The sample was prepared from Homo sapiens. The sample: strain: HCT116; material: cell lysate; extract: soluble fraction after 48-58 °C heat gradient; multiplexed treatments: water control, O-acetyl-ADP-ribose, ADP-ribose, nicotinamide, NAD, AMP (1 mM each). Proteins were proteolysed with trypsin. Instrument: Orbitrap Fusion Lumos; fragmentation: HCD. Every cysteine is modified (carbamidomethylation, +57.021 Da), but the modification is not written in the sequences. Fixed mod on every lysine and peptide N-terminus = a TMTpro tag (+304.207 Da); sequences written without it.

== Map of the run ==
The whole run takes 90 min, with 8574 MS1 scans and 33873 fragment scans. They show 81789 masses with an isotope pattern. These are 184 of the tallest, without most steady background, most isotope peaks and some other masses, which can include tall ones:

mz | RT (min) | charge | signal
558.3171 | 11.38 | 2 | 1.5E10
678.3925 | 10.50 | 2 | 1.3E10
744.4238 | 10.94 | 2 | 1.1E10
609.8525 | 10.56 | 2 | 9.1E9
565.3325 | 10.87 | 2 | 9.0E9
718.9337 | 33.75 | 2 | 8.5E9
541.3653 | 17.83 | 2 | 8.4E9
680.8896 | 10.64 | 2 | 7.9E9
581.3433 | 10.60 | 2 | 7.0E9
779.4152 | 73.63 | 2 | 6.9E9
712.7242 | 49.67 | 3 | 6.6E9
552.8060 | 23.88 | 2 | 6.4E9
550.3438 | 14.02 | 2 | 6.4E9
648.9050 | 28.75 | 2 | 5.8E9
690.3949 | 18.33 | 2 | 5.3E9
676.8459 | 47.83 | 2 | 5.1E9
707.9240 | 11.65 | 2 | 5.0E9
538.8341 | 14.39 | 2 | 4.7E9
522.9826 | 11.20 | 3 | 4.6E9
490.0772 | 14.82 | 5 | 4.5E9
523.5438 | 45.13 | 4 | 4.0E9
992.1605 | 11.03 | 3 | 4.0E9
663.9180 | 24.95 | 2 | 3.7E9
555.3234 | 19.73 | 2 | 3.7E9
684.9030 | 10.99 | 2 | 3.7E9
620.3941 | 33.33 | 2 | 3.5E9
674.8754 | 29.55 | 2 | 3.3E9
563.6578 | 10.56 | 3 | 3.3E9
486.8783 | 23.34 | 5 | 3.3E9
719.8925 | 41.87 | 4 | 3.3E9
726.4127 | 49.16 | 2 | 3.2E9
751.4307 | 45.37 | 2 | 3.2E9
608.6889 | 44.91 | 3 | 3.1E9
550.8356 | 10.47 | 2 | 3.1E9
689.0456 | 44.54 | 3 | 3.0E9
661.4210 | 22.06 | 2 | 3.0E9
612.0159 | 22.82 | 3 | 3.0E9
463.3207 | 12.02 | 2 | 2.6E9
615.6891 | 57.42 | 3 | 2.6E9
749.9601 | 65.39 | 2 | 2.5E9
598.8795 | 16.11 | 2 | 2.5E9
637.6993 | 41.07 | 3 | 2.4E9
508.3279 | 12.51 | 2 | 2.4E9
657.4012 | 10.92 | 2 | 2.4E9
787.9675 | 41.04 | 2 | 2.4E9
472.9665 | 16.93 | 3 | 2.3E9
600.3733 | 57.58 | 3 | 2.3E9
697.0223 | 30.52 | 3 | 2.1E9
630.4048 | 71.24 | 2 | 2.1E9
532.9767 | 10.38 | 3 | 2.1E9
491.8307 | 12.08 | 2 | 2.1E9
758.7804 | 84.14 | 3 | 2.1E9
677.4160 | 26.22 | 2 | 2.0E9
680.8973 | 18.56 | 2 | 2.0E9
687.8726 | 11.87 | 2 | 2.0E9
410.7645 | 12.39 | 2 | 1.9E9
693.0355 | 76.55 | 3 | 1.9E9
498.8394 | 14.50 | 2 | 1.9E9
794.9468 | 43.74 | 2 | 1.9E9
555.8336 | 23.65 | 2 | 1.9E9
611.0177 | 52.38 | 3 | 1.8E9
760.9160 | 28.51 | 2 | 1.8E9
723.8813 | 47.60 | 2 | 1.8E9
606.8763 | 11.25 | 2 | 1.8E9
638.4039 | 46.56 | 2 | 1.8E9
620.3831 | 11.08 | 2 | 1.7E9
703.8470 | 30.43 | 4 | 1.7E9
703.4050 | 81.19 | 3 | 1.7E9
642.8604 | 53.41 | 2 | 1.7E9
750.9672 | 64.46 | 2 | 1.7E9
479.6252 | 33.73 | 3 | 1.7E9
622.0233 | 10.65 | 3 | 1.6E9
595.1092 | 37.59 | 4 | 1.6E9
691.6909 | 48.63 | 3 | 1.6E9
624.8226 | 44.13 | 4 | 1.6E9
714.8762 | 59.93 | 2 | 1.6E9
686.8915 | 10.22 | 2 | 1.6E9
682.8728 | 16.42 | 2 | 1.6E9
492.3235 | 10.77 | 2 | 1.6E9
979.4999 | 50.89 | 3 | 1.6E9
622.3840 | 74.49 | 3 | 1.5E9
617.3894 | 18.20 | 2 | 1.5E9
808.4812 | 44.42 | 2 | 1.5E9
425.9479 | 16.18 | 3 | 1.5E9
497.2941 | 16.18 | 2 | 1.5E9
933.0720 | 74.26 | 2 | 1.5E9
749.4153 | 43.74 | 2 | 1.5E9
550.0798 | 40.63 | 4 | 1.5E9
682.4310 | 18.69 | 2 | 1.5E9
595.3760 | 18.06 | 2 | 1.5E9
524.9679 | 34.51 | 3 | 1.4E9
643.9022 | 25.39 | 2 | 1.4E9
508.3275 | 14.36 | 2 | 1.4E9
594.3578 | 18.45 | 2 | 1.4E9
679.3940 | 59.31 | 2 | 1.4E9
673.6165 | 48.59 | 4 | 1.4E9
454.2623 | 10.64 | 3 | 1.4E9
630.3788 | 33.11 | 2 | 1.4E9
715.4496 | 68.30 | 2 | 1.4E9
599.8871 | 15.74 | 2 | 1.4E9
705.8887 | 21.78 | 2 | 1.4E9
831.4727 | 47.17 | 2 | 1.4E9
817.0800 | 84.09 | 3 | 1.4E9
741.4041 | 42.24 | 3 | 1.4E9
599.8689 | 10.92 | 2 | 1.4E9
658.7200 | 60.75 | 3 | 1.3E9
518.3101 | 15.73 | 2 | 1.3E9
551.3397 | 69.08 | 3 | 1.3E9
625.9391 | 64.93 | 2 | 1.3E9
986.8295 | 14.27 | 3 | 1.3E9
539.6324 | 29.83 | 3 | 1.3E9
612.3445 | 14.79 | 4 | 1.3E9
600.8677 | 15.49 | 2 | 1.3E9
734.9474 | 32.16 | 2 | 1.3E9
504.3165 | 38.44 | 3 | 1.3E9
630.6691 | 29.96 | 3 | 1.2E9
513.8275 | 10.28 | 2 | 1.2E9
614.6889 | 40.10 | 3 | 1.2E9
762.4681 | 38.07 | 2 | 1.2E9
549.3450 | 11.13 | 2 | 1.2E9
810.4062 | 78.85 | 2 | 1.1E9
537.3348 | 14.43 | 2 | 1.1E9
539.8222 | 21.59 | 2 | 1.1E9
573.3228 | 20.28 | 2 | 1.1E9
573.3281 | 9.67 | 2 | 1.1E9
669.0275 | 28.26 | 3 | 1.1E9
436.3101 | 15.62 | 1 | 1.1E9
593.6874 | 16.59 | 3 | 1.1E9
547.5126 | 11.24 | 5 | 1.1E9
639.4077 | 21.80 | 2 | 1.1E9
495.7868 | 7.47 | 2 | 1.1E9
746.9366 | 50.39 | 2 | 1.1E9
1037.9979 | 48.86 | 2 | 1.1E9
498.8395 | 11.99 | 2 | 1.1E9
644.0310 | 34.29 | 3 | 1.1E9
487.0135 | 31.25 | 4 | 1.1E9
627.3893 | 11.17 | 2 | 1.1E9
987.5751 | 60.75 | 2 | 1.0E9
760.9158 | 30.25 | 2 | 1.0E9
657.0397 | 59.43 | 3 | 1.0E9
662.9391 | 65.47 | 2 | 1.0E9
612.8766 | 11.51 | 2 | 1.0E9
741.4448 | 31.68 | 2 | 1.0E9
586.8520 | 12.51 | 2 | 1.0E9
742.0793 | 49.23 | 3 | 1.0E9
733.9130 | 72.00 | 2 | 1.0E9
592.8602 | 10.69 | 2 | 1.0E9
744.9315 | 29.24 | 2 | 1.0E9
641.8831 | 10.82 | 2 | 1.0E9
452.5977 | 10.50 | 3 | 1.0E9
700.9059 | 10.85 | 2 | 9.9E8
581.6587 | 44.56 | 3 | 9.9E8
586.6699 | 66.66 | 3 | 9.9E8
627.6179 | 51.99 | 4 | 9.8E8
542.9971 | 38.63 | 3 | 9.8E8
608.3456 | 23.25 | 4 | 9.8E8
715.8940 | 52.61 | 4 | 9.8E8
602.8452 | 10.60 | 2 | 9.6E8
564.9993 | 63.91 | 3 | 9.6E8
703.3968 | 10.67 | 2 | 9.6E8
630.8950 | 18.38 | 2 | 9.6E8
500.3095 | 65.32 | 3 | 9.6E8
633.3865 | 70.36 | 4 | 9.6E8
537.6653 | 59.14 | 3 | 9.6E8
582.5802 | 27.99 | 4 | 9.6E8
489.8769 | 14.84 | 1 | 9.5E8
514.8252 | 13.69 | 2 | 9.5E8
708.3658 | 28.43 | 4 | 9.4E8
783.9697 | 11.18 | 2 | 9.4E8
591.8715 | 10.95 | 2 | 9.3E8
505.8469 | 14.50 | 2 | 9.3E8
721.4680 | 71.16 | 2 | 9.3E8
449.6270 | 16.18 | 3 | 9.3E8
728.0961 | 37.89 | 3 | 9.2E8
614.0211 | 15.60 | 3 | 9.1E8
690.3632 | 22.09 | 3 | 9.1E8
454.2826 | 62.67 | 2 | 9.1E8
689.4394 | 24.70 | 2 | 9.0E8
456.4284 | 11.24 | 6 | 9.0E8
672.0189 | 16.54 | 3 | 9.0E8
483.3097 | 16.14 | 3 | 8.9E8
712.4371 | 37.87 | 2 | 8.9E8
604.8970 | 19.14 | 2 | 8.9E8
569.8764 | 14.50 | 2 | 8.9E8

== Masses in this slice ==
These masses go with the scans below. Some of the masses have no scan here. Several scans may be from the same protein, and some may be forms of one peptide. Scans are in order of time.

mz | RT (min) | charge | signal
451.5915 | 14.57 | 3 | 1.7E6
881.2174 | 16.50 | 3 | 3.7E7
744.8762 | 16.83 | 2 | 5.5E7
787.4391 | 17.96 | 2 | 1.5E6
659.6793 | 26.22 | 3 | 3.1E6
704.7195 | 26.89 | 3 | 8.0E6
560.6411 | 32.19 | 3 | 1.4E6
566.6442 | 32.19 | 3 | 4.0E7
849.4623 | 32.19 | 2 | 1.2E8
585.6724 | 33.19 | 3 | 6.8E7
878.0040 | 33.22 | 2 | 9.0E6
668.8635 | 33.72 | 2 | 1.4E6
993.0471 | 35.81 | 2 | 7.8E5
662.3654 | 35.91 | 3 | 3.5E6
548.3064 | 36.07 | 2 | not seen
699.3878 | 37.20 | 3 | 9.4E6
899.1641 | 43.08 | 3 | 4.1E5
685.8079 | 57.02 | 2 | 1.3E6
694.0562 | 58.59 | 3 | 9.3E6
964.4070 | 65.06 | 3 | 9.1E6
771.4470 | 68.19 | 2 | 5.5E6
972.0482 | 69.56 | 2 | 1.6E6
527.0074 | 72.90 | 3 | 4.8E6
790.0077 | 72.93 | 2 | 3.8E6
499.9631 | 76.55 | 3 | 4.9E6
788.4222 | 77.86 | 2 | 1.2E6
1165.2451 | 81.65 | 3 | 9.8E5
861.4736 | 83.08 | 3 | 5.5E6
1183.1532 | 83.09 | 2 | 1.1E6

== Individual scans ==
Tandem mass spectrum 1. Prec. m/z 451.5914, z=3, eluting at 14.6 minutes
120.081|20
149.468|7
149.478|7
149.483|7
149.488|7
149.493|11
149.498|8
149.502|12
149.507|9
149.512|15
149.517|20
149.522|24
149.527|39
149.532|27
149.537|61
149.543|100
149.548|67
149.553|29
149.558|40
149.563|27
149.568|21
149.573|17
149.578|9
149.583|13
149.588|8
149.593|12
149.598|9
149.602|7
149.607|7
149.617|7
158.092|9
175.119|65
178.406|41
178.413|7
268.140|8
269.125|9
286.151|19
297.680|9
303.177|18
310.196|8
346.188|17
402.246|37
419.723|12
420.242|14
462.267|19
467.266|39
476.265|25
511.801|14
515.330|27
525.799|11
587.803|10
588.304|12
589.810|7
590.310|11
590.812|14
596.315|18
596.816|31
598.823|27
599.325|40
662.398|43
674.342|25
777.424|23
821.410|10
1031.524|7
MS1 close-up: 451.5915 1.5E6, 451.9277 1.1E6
What it could be:
#1 DRDFLVQR | 99%
Peak assignments:
175.119,y(1)
303.177,y(2)
402.246,y(3)
515.330,y(4)
662.398,y(5)
777.424,y(6)
467.266,y(7)++
420.242,b(1)
346.188,b(3)++
419.723,b(4)++
476.265,b(5)++
525.799,b(6)++
158.092,y(1)-NH3
286.151,y(2)-NH3
674.342,b(3)-NH3
821.410,b(4)-NH3
120.081,F immonium

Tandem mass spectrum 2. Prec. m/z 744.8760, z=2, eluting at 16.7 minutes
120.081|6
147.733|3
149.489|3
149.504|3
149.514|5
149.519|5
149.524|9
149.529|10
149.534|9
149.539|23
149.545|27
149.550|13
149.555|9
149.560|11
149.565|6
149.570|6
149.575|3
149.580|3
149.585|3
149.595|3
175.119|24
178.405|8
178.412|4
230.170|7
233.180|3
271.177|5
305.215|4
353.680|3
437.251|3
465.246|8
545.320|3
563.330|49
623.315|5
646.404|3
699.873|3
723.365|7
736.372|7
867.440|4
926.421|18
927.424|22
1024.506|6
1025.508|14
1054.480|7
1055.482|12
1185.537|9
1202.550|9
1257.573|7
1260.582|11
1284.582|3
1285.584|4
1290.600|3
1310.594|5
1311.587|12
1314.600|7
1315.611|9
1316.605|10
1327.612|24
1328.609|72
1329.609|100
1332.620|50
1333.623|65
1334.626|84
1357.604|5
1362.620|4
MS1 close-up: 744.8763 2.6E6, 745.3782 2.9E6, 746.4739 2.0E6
What it could be:
#1 CGTTSDQFLR | 99%
Peak assignments:
175.119,y(1)
563.330,y(4)
1024.506,y(9)
465.246,b(1)
623.315,b(3)
926.421,b(6)
1054.480,b(7)
271.177,y(2)-NH3
545.320,y(4)-H2O
437.251,a(1)
120.081,F immonium
305.215,tag ion
927.424,b(6) isotope

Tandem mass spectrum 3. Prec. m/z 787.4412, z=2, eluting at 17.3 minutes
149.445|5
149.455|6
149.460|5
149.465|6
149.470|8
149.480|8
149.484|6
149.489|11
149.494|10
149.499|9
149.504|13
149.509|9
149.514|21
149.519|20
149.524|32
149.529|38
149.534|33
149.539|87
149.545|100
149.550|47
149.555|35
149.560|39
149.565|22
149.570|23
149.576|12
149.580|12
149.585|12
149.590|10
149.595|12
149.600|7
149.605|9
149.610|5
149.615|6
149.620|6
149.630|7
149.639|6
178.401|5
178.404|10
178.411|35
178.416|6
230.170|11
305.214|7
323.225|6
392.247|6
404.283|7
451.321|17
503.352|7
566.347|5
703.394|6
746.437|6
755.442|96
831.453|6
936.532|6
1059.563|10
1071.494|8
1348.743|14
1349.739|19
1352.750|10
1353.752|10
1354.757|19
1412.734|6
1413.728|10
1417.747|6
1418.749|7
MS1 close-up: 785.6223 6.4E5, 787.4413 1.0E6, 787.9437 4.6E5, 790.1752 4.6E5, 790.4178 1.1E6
What it could be:
#1 SM[+15.9949]VEQLDK | 90%
Peak assignments:
451.321,y(1)
566.347,y(2)
936.532,y(5)
392.247,b(1)
703.394,b(4)-CH4SO
831.453,b(5)-CH4SO
1059.563,b(7)-CH4SO
755.442,prec-CH4SO++
305.214,tag ion

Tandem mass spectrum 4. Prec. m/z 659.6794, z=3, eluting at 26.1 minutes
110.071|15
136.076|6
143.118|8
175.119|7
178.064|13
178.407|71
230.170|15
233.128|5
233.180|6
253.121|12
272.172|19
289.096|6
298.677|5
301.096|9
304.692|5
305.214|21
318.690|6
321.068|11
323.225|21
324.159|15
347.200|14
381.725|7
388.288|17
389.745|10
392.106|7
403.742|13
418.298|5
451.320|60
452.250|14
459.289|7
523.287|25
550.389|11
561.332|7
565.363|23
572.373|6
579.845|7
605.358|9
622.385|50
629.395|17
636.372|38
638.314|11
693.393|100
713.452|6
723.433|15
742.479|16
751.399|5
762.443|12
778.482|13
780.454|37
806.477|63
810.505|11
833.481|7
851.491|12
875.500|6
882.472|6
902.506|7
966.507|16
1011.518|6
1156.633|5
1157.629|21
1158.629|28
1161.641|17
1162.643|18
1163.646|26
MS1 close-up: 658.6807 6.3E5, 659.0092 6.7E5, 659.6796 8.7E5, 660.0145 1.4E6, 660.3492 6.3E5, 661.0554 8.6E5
What it could be:
#1 M[+15.9949]ALGICCAGTGNK | 99%
Peak assignments:
451.320,y(1)
565.363,y(2)
622.385,y(3)
723.433,y(4)
780.454,y(5)
851.491,y(6)
1011.518,y(7)
452.250,b(1)
523.287,b(2)
636.372,b(3)
693.393,b(4)
806.477,b(5)
966.507,b(6)
605.358,y(3)-NH3
762.443,y(5)-H2O
381.725,y(5)-H2O++
833.481,y(6)-H2O
459.289,b(2)-CH4SO
572.373,b(3)-CH4SO
629.395,b(4)-CH4SO
742.479,b(5)-CH4SO
902.506,b(6)-CH4SO
778.482,a(5)
289.096,internal CAG
321.068,internal CC
392.106,internal CCA
305.214,tag ion

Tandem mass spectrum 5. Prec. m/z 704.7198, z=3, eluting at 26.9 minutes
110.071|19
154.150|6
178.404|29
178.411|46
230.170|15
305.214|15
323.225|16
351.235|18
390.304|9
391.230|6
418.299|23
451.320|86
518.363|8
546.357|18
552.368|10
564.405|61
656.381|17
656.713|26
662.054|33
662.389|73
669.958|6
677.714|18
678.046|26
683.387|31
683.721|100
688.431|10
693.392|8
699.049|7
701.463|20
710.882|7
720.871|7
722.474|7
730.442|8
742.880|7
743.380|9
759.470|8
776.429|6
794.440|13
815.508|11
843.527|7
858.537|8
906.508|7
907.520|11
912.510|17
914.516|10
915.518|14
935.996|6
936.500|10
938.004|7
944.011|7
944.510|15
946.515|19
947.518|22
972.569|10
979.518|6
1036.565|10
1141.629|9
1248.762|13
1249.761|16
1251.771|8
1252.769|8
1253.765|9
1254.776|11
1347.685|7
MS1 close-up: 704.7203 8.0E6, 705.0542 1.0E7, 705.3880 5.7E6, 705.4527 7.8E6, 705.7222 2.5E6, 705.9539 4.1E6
What it could be:
#1 LQM[+15.9949]TIENM[+15.9949]NHLK | 99%
Peak assignments:
451.320,y(1)
564.405,y(2)
701.463,y(3)
351.235,y(3)++
815.508,y(4)
418.299,b(1)
546.357,b(2)
693.392,b(3)
794.440,b(4)
907.520,b(5)
1036.565,b(6)
1141.629,y(7)-CH4SO
730.442,b(4)-CH4SO
776.429,b(4)-H2O
843.527,b(5)-CH4SO
972.569,b(6)-CH4SO
1347.685,b(9)-CH4SO
390.304,a(1)
518.363,a(2)
683.387,prec-CH4SO+++
699.049,prec-NH3+++
110.071,H immonium
305.214,tag ion

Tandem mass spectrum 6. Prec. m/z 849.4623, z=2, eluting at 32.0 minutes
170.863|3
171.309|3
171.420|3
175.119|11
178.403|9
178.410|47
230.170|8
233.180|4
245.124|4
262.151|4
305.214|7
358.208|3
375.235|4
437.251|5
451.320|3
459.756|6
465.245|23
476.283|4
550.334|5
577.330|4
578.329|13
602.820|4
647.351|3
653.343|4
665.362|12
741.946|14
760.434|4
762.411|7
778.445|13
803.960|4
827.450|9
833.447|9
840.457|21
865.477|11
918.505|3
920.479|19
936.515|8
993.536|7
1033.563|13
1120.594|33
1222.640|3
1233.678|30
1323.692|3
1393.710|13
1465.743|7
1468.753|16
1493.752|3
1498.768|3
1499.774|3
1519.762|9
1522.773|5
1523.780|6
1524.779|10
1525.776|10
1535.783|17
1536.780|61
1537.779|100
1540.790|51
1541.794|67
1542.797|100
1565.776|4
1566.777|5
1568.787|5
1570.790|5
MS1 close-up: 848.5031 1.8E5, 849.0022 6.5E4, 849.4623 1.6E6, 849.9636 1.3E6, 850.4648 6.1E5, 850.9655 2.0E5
What it could be:
#1 CLSLSAGQTTLSR | 99%
Peak assignments:
175.119,y(1)
262.151,y(2)
375.235,y(3)
476.283,y(4)
577.330,y(5)
762.411,y(7)
833.447,y(8)
920.479,y(9)
1033.563,y(10)
1120.594,y(11)
1233.678,y(12)
465.245,b(1)
578.329,b(2)
665.362,b(3)
778.445,b(4)
865.477,b(5)
936.515,b(6)
993.536,b(7)
1222.640,b(9)
1323.692,b(10)
245.124,y(2)-NH3
358.208,y(3)-NH3
647.351,b(3)-H2O
760.434,b(4)-H2O
918.505,b(6)-H2O
437.251,a(1)
550.334,a(2)
840.457,prec-H2O++
305.214,tag ion

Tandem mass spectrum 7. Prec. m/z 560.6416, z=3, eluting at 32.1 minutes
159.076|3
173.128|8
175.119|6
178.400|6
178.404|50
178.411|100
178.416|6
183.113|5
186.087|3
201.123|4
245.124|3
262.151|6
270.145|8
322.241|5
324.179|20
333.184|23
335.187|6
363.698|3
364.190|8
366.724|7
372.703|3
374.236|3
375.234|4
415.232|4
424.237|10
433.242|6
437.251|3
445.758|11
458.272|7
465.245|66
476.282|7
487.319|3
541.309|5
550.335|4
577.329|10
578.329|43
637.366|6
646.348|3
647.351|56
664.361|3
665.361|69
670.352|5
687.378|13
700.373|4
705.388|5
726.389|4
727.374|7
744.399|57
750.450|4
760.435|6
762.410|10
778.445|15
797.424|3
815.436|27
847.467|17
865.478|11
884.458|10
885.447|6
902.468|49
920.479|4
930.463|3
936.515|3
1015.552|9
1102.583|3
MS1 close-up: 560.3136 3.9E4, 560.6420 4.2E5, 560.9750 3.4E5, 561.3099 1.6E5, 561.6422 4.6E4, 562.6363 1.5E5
What it could be: unidentified

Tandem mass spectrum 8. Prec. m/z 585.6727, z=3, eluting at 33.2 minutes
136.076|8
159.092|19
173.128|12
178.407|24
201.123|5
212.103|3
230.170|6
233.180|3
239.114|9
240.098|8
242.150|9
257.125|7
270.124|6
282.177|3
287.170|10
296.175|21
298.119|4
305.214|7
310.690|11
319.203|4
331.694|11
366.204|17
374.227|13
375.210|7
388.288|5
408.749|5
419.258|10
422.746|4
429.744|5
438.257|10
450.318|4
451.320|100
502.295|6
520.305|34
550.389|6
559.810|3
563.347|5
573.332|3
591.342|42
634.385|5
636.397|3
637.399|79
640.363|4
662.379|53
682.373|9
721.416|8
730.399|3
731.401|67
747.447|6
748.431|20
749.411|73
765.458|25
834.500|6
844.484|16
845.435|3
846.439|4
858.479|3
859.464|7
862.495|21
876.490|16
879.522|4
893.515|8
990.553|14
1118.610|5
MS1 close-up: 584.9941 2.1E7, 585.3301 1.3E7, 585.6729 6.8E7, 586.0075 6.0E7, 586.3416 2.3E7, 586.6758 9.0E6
What it could be:
#1 NTAASLQQWK | 99%
Peak assignments:
451.320,y(1)
637.399,y(2)
319.203,y(2)++
765.458,y(3)
893.515,y(4)
419.258,b(1)
520.305,b(2)
591.342,b(3)
662.379,b(4)
749.411,b(5)
862.495,b(6)
990.553,b(7)
1118.610,b(8)
310.690,y(2)-NH3++
747.447,y(3)-H2O
748.431,y(3)-NH3
876.490,y(4)-NH3
502.295,b(2)-H2O
573.332,b(3)-H2O
731.401,b(5)-H2O
844.484,b(6)-H2O
563.347,a(3)
634.385,a(4)
721.416,a(5)
834.500,a(6)
173.128,internal SL-CO
201.123,internal SL
242.150,internal LQ
257.125,internal QQ
159.092,W immonium
305.214,tag ion

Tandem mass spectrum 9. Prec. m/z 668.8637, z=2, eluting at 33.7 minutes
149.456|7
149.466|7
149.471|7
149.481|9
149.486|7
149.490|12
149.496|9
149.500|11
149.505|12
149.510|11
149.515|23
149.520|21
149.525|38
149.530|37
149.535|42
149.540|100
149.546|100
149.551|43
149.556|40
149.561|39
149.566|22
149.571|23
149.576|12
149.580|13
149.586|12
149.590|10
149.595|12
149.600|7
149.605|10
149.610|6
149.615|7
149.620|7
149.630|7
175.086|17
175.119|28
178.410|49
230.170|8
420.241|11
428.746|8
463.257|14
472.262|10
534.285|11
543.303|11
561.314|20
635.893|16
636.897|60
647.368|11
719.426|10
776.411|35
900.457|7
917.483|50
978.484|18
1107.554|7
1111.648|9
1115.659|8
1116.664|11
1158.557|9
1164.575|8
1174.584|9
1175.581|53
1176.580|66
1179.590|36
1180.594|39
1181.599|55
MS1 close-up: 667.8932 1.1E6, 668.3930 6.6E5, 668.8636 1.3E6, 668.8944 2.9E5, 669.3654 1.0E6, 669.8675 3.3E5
What it could be:
#1 DNLEW[+15.9949]LAR | 40%
Peak assignments:
175.119,y(1)
561.314,y(4)
917.483,y(7)
420.241,b(1)
534.285,b(2)
647.368,b(3)
776.411,b(4)
978.484,b(5)
543.303,y(4)-H2O
900.457,y(7)-NH3

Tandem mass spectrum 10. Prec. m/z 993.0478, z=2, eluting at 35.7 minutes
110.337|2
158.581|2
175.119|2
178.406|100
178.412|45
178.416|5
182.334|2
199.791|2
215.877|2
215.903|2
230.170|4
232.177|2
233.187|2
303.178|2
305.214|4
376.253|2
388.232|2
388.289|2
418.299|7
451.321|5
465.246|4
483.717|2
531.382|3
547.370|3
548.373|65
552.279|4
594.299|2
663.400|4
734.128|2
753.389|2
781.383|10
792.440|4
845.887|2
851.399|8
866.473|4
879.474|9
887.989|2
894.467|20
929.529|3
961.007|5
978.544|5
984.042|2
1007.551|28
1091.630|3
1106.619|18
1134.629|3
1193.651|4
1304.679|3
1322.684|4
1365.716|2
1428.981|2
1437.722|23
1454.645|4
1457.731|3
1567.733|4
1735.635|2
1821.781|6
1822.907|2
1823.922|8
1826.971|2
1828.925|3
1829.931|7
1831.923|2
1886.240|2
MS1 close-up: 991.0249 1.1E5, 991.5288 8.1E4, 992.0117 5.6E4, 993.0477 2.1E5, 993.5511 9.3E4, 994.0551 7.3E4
What it could be:
#1 CSTQLLVSEDPK | 99%
Peak assignments:
451.321,y(1)
548.373,y(2)
663.400,y(3)
792.440,y(4)
879.474,y(5)
978.544,y(6)
1091.630,y(7)
465.246,b(1)
552.279,b(2)
781.383,b(4)
894.467,b(5)
1007.551,b(6)
1106.619,b(7)
1193.651,b(8)
1322.684,b(9)
1437.722,b(10)
1304.679,b(9)-H2O
753.389,a(4)
866.473,a(5)
984.042,prec-H2O++
305.214,tag ion
Likely co-fragmented peptide: LISSSQVDQETGFNR (2+), giving y(1) 175.119, b(2) 531.382, y(5) 594.299, y(7) 851.399, b(8) 1134.629, y(13) 1454.645, y(14) 1567.733

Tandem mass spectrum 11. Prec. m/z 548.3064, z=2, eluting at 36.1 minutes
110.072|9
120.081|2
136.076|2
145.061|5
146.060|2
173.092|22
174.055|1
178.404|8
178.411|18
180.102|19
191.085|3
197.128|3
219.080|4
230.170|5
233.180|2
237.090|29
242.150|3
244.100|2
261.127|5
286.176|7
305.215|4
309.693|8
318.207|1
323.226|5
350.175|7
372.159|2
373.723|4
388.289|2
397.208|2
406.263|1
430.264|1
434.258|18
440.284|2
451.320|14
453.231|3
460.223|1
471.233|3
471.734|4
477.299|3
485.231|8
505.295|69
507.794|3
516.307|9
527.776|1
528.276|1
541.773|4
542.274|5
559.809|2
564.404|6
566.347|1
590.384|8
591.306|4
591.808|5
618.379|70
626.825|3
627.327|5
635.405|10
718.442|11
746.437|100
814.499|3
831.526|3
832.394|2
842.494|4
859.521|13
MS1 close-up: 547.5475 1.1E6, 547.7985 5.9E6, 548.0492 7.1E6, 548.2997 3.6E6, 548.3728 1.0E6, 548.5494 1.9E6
What it could be:
#1 EALQLM[+15.9949]A | 98%
Peak assignments:
237.090,y(2)
350.175,y(3)
434.258,b(1)
505.295,b(2)
618.379,b(3)
746.437,b(4)
859.521,b(5)
173.092,y(2)-CH4SO
219.080,y(2)-H2O
286.176,y(3)-CH4SO
460.223,y(4)-H2O
842.494,b(5)-NH3
406.263,a(1)
477.299,a(2)
590.384,a(3)
718.442,a(4)
831.526,a(5)
516.307,prec-CH4SO++
242.150,internal LQ
261.127,internal LM[+15.9949]
305.215,tag ion

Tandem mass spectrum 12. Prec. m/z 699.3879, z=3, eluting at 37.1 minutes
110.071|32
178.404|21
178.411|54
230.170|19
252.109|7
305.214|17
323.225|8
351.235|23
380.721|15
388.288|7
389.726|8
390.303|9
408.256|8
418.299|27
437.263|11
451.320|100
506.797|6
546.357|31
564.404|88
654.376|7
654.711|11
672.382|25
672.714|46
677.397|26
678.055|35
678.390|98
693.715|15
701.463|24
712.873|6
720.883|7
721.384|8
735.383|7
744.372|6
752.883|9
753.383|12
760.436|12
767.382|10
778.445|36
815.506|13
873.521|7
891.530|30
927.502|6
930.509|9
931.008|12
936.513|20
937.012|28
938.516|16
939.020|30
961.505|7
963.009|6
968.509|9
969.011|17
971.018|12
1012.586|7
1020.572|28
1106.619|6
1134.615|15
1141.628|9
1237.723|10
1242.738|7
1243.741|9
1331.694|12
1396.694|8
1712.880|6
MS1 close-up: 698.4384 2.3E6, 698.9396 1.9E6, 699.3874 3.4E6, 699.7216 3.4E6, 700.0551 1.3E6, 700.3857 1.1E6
Relative to scan 5, this peptide measures about 16.00 Da lighter. The peaks in common include scan 5's b(1), b(2), y(1), y(2), y(3), y(3)++ and y(4). Shifted by that mass: scan 5's b(3) to 677.397, b(4) to 778.445, b(5) to 891.530, b(6) to 1020.572.
What it could be:
#1 LQMTIENM[+15.9949]NHLK | 99%
Peak assignments:
451.320,y(1)
564.404,y(2)
701.463,y(3)
351.235,y(3)++
815.506,y(4)
408.256,y(4)++
418.299,b(1)
546.357,b(2)
677.397,b(3)
778.445,b(4)
891.530,b(5)
1020.572,b(6)
1134.615,b(7)
1012.586,y(6)-CH4SO
1141.628,y(7)-CH4SO
760.436,b(4)-H2O
873.521,b(5)-H2O
1331.694,b(9)-CH4SO
390.303,a(1)
1106.619,a(7)
678.055,prec-CH4SO+++
693.715,prec-NH3+++
252.109,internal NH
110.071,H immonium
305.214,tag ion

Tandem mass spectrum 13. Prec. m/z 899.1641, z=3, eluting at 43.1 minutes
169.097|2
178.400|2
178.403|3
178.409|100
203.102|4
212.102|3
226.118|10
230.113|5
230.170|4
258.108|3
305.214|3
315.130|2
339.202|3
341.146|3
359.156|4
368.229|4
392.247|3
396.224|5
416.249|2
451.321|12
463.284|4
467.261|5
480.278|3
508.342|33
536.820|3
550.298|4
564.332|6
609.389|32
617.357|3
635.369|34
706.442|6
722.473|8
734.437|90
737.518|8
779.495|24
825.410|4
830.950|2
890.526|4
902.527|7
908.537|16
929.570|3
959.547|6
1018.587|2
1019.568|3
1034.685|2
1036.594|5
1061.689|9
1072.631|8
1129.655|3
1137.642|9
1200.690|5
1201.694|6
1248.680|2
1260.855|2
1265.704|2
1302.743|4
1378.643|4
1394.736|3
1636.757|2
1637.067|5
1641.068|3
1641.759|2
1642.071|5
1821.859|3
What it could be:
#1 SATAVPAGLGATEQTQEGLTGK | 99%
Peak assignments:
451.321,y(1)
508.342,y(2)
609.389,y(3)
722.473,y(4)
779.495,y(5)
908.537,y(6)
1036.594,y(7)
1137.642,y(8)
1265.704,y(9)
1394.736,y(10)
392.247,b(1)
463.284,b(2)
564.332,b(3)
635.369,b(4)
734.437,b(5)
902.527,b(7)
959.547,b(8)
1072.631,b(9)
1129.655,b(10)
1200.690,b(11)
890.526,y(6)-H2O
1018.587,y(7)-H2O
1019.568,y(7)-NH3
1248.680,y(9)-NH3
617.357,b(4)-H2O
706.442,a(5)
169.097,internal PA
212.102,internal QT-H2O
226.118,internal PAG
230.113,internal QT
258.108,internal EQ
315.130,internal QEG
339.202,internal AVPA
341.146,internal TEQ-H2O
359.156,internal TEQ
396.224,internal PAGLG
467.261,internal PAGLGA
305.214,tag ion
1201.694,b(11) isotope

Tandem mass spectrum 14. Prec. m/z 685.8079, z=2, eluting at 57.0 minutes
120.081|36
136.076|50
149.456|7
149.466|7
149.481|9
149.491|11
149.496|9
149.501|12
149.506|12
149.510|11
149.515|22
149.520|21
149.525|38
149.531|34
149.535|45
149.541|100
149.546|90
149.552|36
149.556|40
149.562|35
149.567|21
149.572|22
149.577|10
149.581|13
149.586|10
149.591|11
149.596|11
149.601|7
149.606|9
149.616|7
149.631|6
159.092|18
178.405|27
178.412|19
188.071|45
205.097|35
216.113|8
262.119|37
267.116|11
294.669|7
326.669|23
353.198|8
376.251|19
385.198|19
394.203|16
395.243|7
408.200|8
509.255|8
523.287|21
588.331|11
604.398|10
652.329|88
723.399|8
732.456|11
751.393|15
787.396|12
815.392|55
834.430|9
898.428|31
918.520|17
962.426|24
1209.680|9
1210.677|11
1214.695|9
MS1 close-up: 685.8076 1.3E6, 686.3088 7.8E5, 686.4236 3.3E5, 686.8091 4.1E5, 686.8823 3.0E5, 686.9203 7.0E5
What it could be:
#1 AM[+15.9949]EYM[+15.9949]FGW | 99%
Peak assignments:
205.097,y(1)
262.119,y(2)
376.251,b(1)
523.287,b(2)
652.329,b(3)
815.392,b(4)
962.426,b(5)
588.331,b(3)-CH4SO
751.393,b(4)-CH4SO
898.428,b(5)-CH4SO
787.396,a(4)
120.081,F immonium
136.076,Y immonium
159.092,W immonium

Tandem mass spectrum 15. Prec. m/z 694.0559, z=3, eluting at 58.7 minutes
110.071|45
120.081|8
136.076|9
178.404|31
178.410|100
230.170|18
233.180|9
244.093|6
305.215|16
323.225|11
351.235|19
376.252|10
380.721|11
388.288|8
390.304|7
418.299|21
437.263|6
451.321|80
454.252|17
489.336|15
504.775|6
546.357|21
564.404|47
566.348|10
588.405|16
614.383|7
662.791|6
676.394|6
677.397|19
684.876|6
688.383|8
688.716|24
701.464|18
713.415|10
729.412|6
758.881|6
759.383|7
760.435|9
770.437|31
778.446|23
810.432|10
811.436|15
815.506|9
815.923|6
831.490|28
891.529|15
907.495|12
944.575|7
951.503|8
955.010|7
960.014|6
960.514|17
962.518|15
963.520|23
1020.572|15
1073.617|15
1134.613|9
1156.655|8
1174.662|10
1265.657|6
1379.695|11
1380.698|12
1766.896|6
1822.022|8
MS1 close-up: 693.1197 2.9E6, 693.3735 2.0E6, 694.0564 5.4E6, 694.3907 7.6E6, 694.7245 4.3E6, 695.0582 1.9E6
Relative to scan 12, the neutral mass is about 16.00 Da lighter. Shared peaks include that scan's b(5), b(6), b(7), y(1), y(2), y(3), y(3)++ and y(4).
What it could be:
#1 LQMTIENMNHLK | 99%
Peak assignments:
451.321,y(1)
564.404,y(2)
701.464,y(3)
351.235,y(3)++
815.506,y(4)
418.299,b(1)
546.357,b(2)
677.397,b(3)
778.446,b(4)
891.529,b(5)
1020.572,b(6)
1134.613,b(7)
1265.657,b(8)
1379.695,b(9)
758.881,b(10)++
760.435,b(4)-H2O
390.304,a(1)
688.383,prec-NH3+++
110.071,H immonium
305.215,tag ion
759.383,b(10)++ isotope
1380.698,b(9) isotope

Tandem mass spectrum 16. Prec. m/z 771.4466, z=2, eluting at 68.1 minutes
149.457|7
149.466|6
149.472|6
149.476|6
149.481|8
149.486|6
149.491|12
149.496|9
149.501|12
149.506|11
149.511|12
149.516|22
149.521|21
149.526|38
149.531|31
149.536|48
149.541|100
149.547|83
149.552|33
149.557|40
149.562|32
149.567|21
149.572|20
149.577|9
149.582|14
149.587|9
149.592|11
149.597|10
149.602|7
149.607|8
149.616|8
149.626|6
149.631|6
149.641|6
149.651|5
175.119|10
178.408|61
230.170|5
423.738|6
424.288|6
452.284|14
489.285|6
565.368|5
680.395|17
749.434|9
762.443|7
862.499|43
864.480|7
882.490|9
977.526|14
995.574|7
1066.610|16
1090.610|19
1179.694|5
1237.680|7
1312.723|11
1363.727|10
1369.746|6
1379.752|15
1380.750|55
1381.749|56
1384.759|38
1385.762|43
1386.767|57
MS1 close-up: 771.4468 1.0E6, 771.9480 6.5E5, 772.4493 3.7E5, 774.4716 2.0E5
What it could be:
#1 FIDTTLAITSR | 90%
Peak assignments:
175.119,y(1)
862.499,y(8)
977.526,y(9)
1090.610,y(10)
452.284,b(1)
565.368,b(2)
680.395,b(3)
882.490,b(5)
995.574,b(6)
1066.610,b(7)
1179.694,b(8)
864.480,b(5)-H2O
424.288,a(1)
762.443,prec-H2O++

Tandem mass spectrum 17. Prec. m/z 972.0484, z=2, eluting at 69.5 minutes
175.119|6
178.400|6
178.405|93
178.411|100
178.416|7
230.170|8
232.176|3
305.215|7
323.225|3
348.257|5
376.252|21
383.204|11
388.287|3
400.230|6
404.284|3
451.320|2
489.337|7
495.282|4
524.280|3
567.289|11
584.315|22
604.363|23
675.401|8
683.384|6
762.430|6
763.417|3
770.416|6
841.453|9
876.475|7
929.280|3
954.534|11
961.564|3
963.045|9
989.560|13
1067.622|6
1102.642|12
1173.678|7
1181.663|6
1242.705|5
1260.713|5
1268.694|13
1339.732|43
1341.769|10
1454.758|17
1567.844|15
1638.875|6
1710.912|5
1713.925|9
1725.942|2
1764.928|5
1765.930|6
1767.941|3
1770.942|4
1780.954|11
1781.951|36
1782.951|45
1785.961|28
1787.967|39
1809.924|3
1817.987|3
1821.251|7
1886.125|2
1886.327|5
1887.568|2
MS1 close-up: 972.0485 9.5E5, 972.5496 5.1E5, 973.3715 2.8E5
What it could be:
#1 ALDASNLLASVPSPQR | 99%
Peak assignments:
175.119,y(1)
400.230,y(3)
584.315,y(5)
683.384,y(6)
770.416,y(7)
841.453,y(8)
954.534,y(9)
1067.622,y(10)
1181.663,y(11)
1268.694,y(12)
1339.732,y(13)
1454.758,y(14)
1567.844,y(15)
376.252,b(1)
489.337,b(2)
604.363,b(3)
675.401,b(4)
762.430,b(5)
876.475,b(6)
989.560,b(7)
1102.642,b(8)
1173.678,b(9)
1260.713,b(10)
383.204,y(3)-NH3
567.289,y(5)-NH3
1242.705,b(10)-H2O
1341.769,b(11)-H2O
348.257,a(1)
961.564,a(7)
963.045,prec-H2O++
305.215,tag ion

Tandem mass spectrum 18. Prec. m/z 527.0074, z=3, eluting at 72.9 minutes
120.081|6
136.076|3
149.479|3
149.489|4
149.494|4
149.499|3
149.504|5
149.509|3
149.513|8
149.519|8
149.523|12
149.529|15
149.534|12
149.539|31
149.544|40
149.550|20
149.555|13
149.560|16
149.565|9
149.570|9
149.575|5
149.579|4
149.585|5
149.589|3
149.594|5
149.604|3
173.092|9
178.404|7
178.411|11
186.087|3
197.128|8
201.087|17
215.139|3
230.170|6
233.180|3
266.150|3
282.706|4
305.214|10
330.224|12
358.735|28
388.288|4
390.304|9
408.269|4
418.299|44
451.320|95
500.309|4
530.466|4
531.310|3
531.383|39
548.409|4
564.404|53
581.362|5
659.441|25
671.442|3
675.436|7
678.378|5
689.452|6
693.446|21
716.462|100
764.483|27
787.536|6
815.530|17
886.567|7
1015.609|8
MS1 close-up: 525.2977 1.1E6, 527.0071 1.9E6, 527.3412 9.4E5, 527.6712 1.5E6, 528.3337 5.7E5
What it could be:
#1 LLQGVAELK | 99%
Peak assignments:
451.320,y(1)
564.404,y(2)
282.706,y(2)++
693.446,y(3)
764.483,y(4)
581.362,y(8)++
418.299,b(1)
531.383,b(2)
659.441,b(3)
716.462,b(4)
815.530,b(5)
886.567,b(6)
1015.609,b(7)
675.436,y(3)-H2O
390.304,a(1)
787.536,a(5)
173.092,internal AE-CO
186.087,internal QG
201.087,internal AE
305.214,tag ion

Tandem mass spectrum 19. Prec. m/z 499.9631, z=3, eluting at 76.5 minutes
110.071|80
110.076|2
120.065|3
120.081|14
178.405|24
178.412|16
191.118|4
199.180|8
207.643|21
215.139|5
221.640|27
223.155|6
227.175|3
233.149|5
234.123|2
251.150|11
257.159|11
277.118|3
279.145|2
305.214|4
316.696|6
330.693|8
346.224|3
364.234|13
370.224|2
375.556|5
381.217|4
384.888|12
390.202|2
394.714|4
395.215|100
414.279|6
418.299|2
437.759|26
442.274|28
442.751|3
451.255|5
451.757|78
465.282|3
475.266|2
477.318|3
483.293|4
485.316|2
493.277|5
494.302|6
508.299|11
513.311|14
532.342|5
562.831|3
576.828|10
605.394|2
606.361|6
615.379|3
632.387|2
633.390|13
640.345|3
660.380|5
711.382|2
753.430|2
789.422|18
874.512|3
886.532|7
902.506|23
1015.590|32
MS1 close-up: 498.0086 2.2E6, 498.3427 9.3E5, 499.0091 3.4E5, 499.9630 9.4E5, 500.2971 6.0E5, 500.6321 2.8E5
What it could be:
#1 HAFEIIHLLT | 99%
Peak assignments:
120.065,y(1)
233.149,y(2)
483.293,y(4)
442.274,b(1)
221.640,b(1)++
513.311,b(2)
257.159,b(2)++
660.380,b(3)
330.693,b(3)++
789.422,b(4)
395.215,b(4)++
902.506,b(5)
451.757,b(5)++
1015.590,b(6)
508.299,b(6)++
576.828,b(7)++
215.139,y(2)-H2O
465.282,y(4)-H2O
442.751,b(5)-H2O++
414.279,a(1)
485.316,a(2)
632.387,a(3)
874.512,a(5)
199.180,internal II-CO
223.155,internal IH-CO
227.175,internal II
251.150,internal IH
277.118,internal FE
364.234,internal IIH
390.202,internal FEI
477.318,internal IIHL
493.277,internal EIIH
110.071,H immonium
120.081,F immonium
305.214,tag ion

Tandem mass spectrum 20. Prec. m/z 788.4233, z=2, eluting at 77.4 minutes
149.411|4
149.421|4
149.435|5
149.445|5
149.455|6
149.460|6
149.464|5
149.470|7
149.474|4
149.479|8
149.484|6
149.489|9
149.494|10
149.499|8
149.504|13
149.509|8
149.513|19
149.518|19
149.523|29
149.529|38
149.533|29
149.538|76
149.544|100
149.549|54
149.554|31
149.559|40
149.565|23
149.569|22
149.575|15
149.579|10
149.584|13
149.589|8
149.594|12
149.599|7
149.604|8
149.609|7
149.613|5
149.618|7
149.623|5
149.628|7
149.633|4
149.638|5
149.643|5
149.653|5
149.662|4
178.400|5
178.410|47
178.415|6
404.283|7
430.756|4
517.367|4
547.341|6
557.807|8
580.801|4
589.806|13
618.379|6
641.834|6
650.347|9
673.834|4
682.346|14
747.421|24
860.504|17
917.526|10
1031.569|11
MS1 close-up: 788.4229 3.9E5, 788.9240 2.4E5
What it could be: unidentified

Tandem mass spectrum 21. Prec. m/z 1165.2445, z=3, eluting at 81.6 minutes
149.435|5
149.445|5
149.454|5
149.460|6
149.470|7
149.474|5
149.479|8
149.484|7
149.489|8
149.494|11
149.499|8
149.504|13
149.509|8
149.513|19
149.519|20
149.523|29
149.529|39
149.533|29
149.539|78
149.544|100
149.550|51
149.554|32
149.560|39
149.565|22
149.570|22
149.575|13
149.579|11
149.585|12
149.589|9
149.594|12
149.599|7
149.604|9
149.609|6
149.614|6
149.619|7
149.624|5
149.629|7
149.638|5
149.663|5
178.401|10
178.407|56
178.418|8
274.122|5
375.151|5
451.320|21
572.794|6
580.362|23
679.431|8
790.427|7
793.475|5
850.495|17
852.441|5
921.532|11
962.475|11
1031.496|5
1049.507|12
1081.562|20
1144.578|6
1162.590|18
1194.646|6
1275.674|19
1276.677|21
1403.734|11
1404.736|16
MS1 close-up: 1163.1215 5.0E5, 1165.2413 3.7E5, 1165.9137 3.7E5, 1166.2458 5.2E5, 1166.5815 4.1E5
What it could be:
#1 LENEGDSLLQTQACLCYICAGNVEK | 99%
Peak assignments:
451.320,y(1)
580.362,y(2)
679.431,y(3)
793.475,y(4)
850.495,y(5)
921.532,y(6)
1081.562,y(7)
1194.646,y(8)
790.427,b(4)
962.475,b(6)
1049.507,b(7)
1162.590,b(8)
1275.674,b(9)
1403.734,b(10)
1031.496,b(7)-H2O
1144.578,b(8)-H2O
1276.677,b(9) isotope
1404.736,b(10) isotope

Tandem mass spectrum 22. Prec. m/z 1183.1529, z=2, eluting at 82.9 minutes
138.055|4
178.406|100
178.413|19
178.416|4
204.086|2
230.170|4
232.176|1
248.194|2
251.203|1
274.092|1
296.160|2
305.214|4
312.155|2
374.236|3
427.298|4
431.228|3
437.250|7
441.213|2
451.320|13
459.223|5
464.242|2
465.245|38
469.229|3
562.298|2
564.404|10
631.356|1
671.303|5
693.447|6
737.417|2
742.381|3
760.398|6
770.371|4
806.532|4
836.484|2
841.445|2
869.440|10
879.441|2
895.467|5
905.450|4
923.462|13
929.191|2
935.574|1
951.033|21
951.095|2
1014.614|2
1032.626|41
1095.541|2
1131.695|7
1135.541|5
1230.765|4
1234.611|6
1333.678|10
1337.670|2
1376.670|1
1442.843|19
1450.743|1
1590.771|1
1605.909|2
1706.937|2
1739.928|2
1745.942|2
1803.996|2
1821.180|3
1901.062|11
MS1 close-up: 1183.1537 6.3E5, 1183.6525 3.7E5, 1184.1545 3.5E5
What it could be:
#1 CPPTYPDVVPEIELK | 99%
Peak assignments:
451.320,y(1)
564.404,y(2)
693.447,y(3)
806.532,y(4)
935.574,y(5)
1032.626,y(6)
1131.695,y(7)
1230.765,y(8)
1442.843,y(10)
1605.909,y(11)
1803.996,y(13)
1901.062,y(14)
951.033,y(14)++
465.245,b(1)
562.298,b(2)
760.398,b(4)
923.462,b(5)
1135.541,b(7)
1234.611,b(8)
1333.678,b(9)
1014.614,y(6)-H2O
742.381,b(4)-H2O
905.450,b(5)-H2O
437.250,a(1)
631.356,a(3)
895.467,a(5)
296.160,internal PPT
312.155,internal PDV
459.223,internal PPTY
469.229,internal PEIE
671.303,internal PPTYPD
305.214,tag ion

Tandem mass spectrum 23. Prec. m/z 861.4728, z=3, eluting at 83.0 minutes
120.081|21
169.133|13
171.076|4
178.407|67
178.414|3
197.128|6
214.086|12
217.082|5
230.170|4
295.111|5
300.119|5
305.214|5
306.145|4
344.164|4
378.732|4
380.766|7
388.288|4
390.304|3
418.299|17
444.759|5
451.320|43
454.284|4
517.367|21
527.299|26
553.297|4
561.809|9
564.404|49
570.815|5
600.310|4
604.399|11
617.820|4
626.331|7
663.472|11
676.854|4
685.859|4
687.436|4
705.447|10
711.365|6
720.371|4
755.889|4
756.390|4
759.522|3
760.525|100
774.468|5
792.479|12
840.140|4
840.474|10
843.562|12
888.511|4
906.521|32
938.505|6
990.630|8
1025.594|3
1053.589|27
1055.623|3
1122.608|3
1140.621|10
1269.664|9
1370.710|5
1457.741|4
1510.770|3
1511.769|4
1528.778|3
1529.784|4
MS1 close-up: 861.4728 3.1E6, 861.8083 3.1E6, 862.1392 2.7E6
What it could be:
#1 IVSTSNFSETSAFM[+15.9949]PVLK | 99%
Peak assignments:
451.320,y(1)
564.404,y(2)
663.472,y(3)
760.525,y(4)
380.766,y(4)++
454.284,y(5)++
418.299,b(1)
517.367,b(2)
604.399,b(3)
705.447,b(4)
792.479,b(5)
906.521,b(6)
1053.589,b(7)
1140.621,b(8)
1269.664,b(9)
1370.710,b(10)
1457.741,b(11)
1528.778,b(12)
843.562,y(5)-CH4SO
990.630,y(6)-CH4SO
687.436,b(4)-H2O
774.468,b(5)-H2O
888.511,b(6)-H2O
1122.608,b(8)-H2O
1510.770,b(12)-H2O
390.304,a(1)
1025.594,a(7)
840.140,prec-CH4SO+++
169.133,internal PV-CO
197.128,internal PV
217.082,internal SE
295.111,internal FM[+15.9949]
306.145,internal SAF
344.164,internal M[+15.9949]PV
120.081,F immonium
305.214,tag ion
840.474,prec-CH4SO+++ isotope
1511.769,b(12)-H2O isotope
1529.784,b(12) isotope

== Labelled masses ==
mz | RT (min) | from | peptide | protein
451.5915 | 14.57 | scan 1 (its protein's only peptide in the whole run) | DRDFLVQR | TBC1D9 (or a close relative) (rests on one peptide)
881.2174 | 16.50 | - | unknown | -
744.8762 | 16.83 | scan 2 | CGTTSDQFLR | PSMD1
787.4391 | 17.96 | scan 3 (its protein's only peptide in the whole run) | SM[+15.9949]VEQLDK | BCCIP (rests on one peptide)
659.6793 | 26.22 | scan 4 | M[+15.9949]ALGICCAGTGNK | PSMD1
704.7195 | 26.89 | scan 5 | LQM[+15.9949]TIENM[+15.9949]NHLK | MCMBP
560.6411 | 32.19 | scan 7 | unknown | -
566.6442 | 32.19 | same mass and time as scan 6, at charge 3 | CLSLSAGQTTLSR | MCMBP
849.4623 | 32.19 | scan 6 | CLSLSAGQTTLSR | MCMBP
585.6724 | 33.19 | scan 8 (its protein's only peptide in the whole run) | NTAASLQQWK | SMN1 (rests on one peptide)
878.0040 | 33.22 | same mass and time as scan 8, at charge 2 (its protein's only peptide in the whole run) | NTAASLQQWK | SMN1 (rests on one peptide)
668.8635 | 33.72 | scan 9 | DNLEW[+15.9949]LAR (only a guess) | PSMD1, if the peptide is right
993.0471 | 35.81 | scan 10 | CSTQLLVSEDPK | CNST
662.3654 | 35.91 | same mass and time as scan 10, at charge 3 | CSTQLLVSEDPK | CNST
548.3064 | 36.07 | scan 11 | EALQLM[+15.9949]A | PSMD1
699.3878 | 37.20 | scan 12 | LQMTIENM[+15.9949]NHLK | MCMBP
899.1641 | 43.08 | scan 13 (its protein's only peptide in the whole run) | SATAVPAGLGATEQTQEGLTGK | BSN (rests on one peptide)
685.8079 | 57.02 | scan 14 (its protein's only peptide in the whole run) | AM[+15.9949]EYM[+15.9949]FGW | NUP35 (rests on one peptide)
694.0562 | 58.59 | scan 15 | LQMTIENMNHLK | MCMBP
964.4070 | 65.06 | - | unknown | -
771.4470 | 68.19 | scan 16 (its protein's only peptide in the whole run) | FIDTTLAITSR | TIMM8B (rests on one peptide)
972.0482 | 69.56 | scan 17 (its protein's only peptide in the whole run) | ALDASNLLASVPSPQR | CSPG4 (rests on one peptide)
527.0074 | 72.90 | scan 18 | LLQGVAELK | CNST
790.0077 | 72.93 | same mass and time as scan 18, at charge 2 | LLQGVAELK | CNST
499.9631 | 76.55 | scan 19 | HAFEIIHLLT | RPS5
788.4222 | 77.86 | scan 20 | unknown | -
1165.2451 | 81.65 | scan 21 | LENEGDSLLQTQACLCYICAGNVEK | SEC31A
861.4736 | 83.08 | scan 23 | IVSTSNFSETSAFM[+15.9949]PVLK | SEC31A
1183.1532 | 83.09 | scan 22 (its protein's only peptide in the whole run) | CPPTYPDVVPEIELK | EIF2AK4 (rests on one peptide)

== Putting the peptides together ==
- Scans 2, 4 and 11: 3 peptides of 26S proteasome non-ATPase regulatory subunit 1 (PSMD1, Q99460). These scans cover residues 378-387, 418-424 and 654-666 of its 953 residues. Scan 9 may belong here too.
- Scans 5, 6, 12 and 15: 2 peptides of Mini-chromosome maintenance complex-binding protein (MCMBP, Q9BTE3). These scans cover residues 420-431 and 602-614 of its 642 residues.
- Scans 10 and 18: 2 peptides of Consortin (CNST, Q6PJW8). These scans cover residues 292-303 and 711-719 of its 725 residues.
- Scans 21 and 23: 2 peptides of Protein transport protein Sec31A (SEC31A, O94979). These scans cover residues 676-700 and 1192-1209 of its 1220 residues.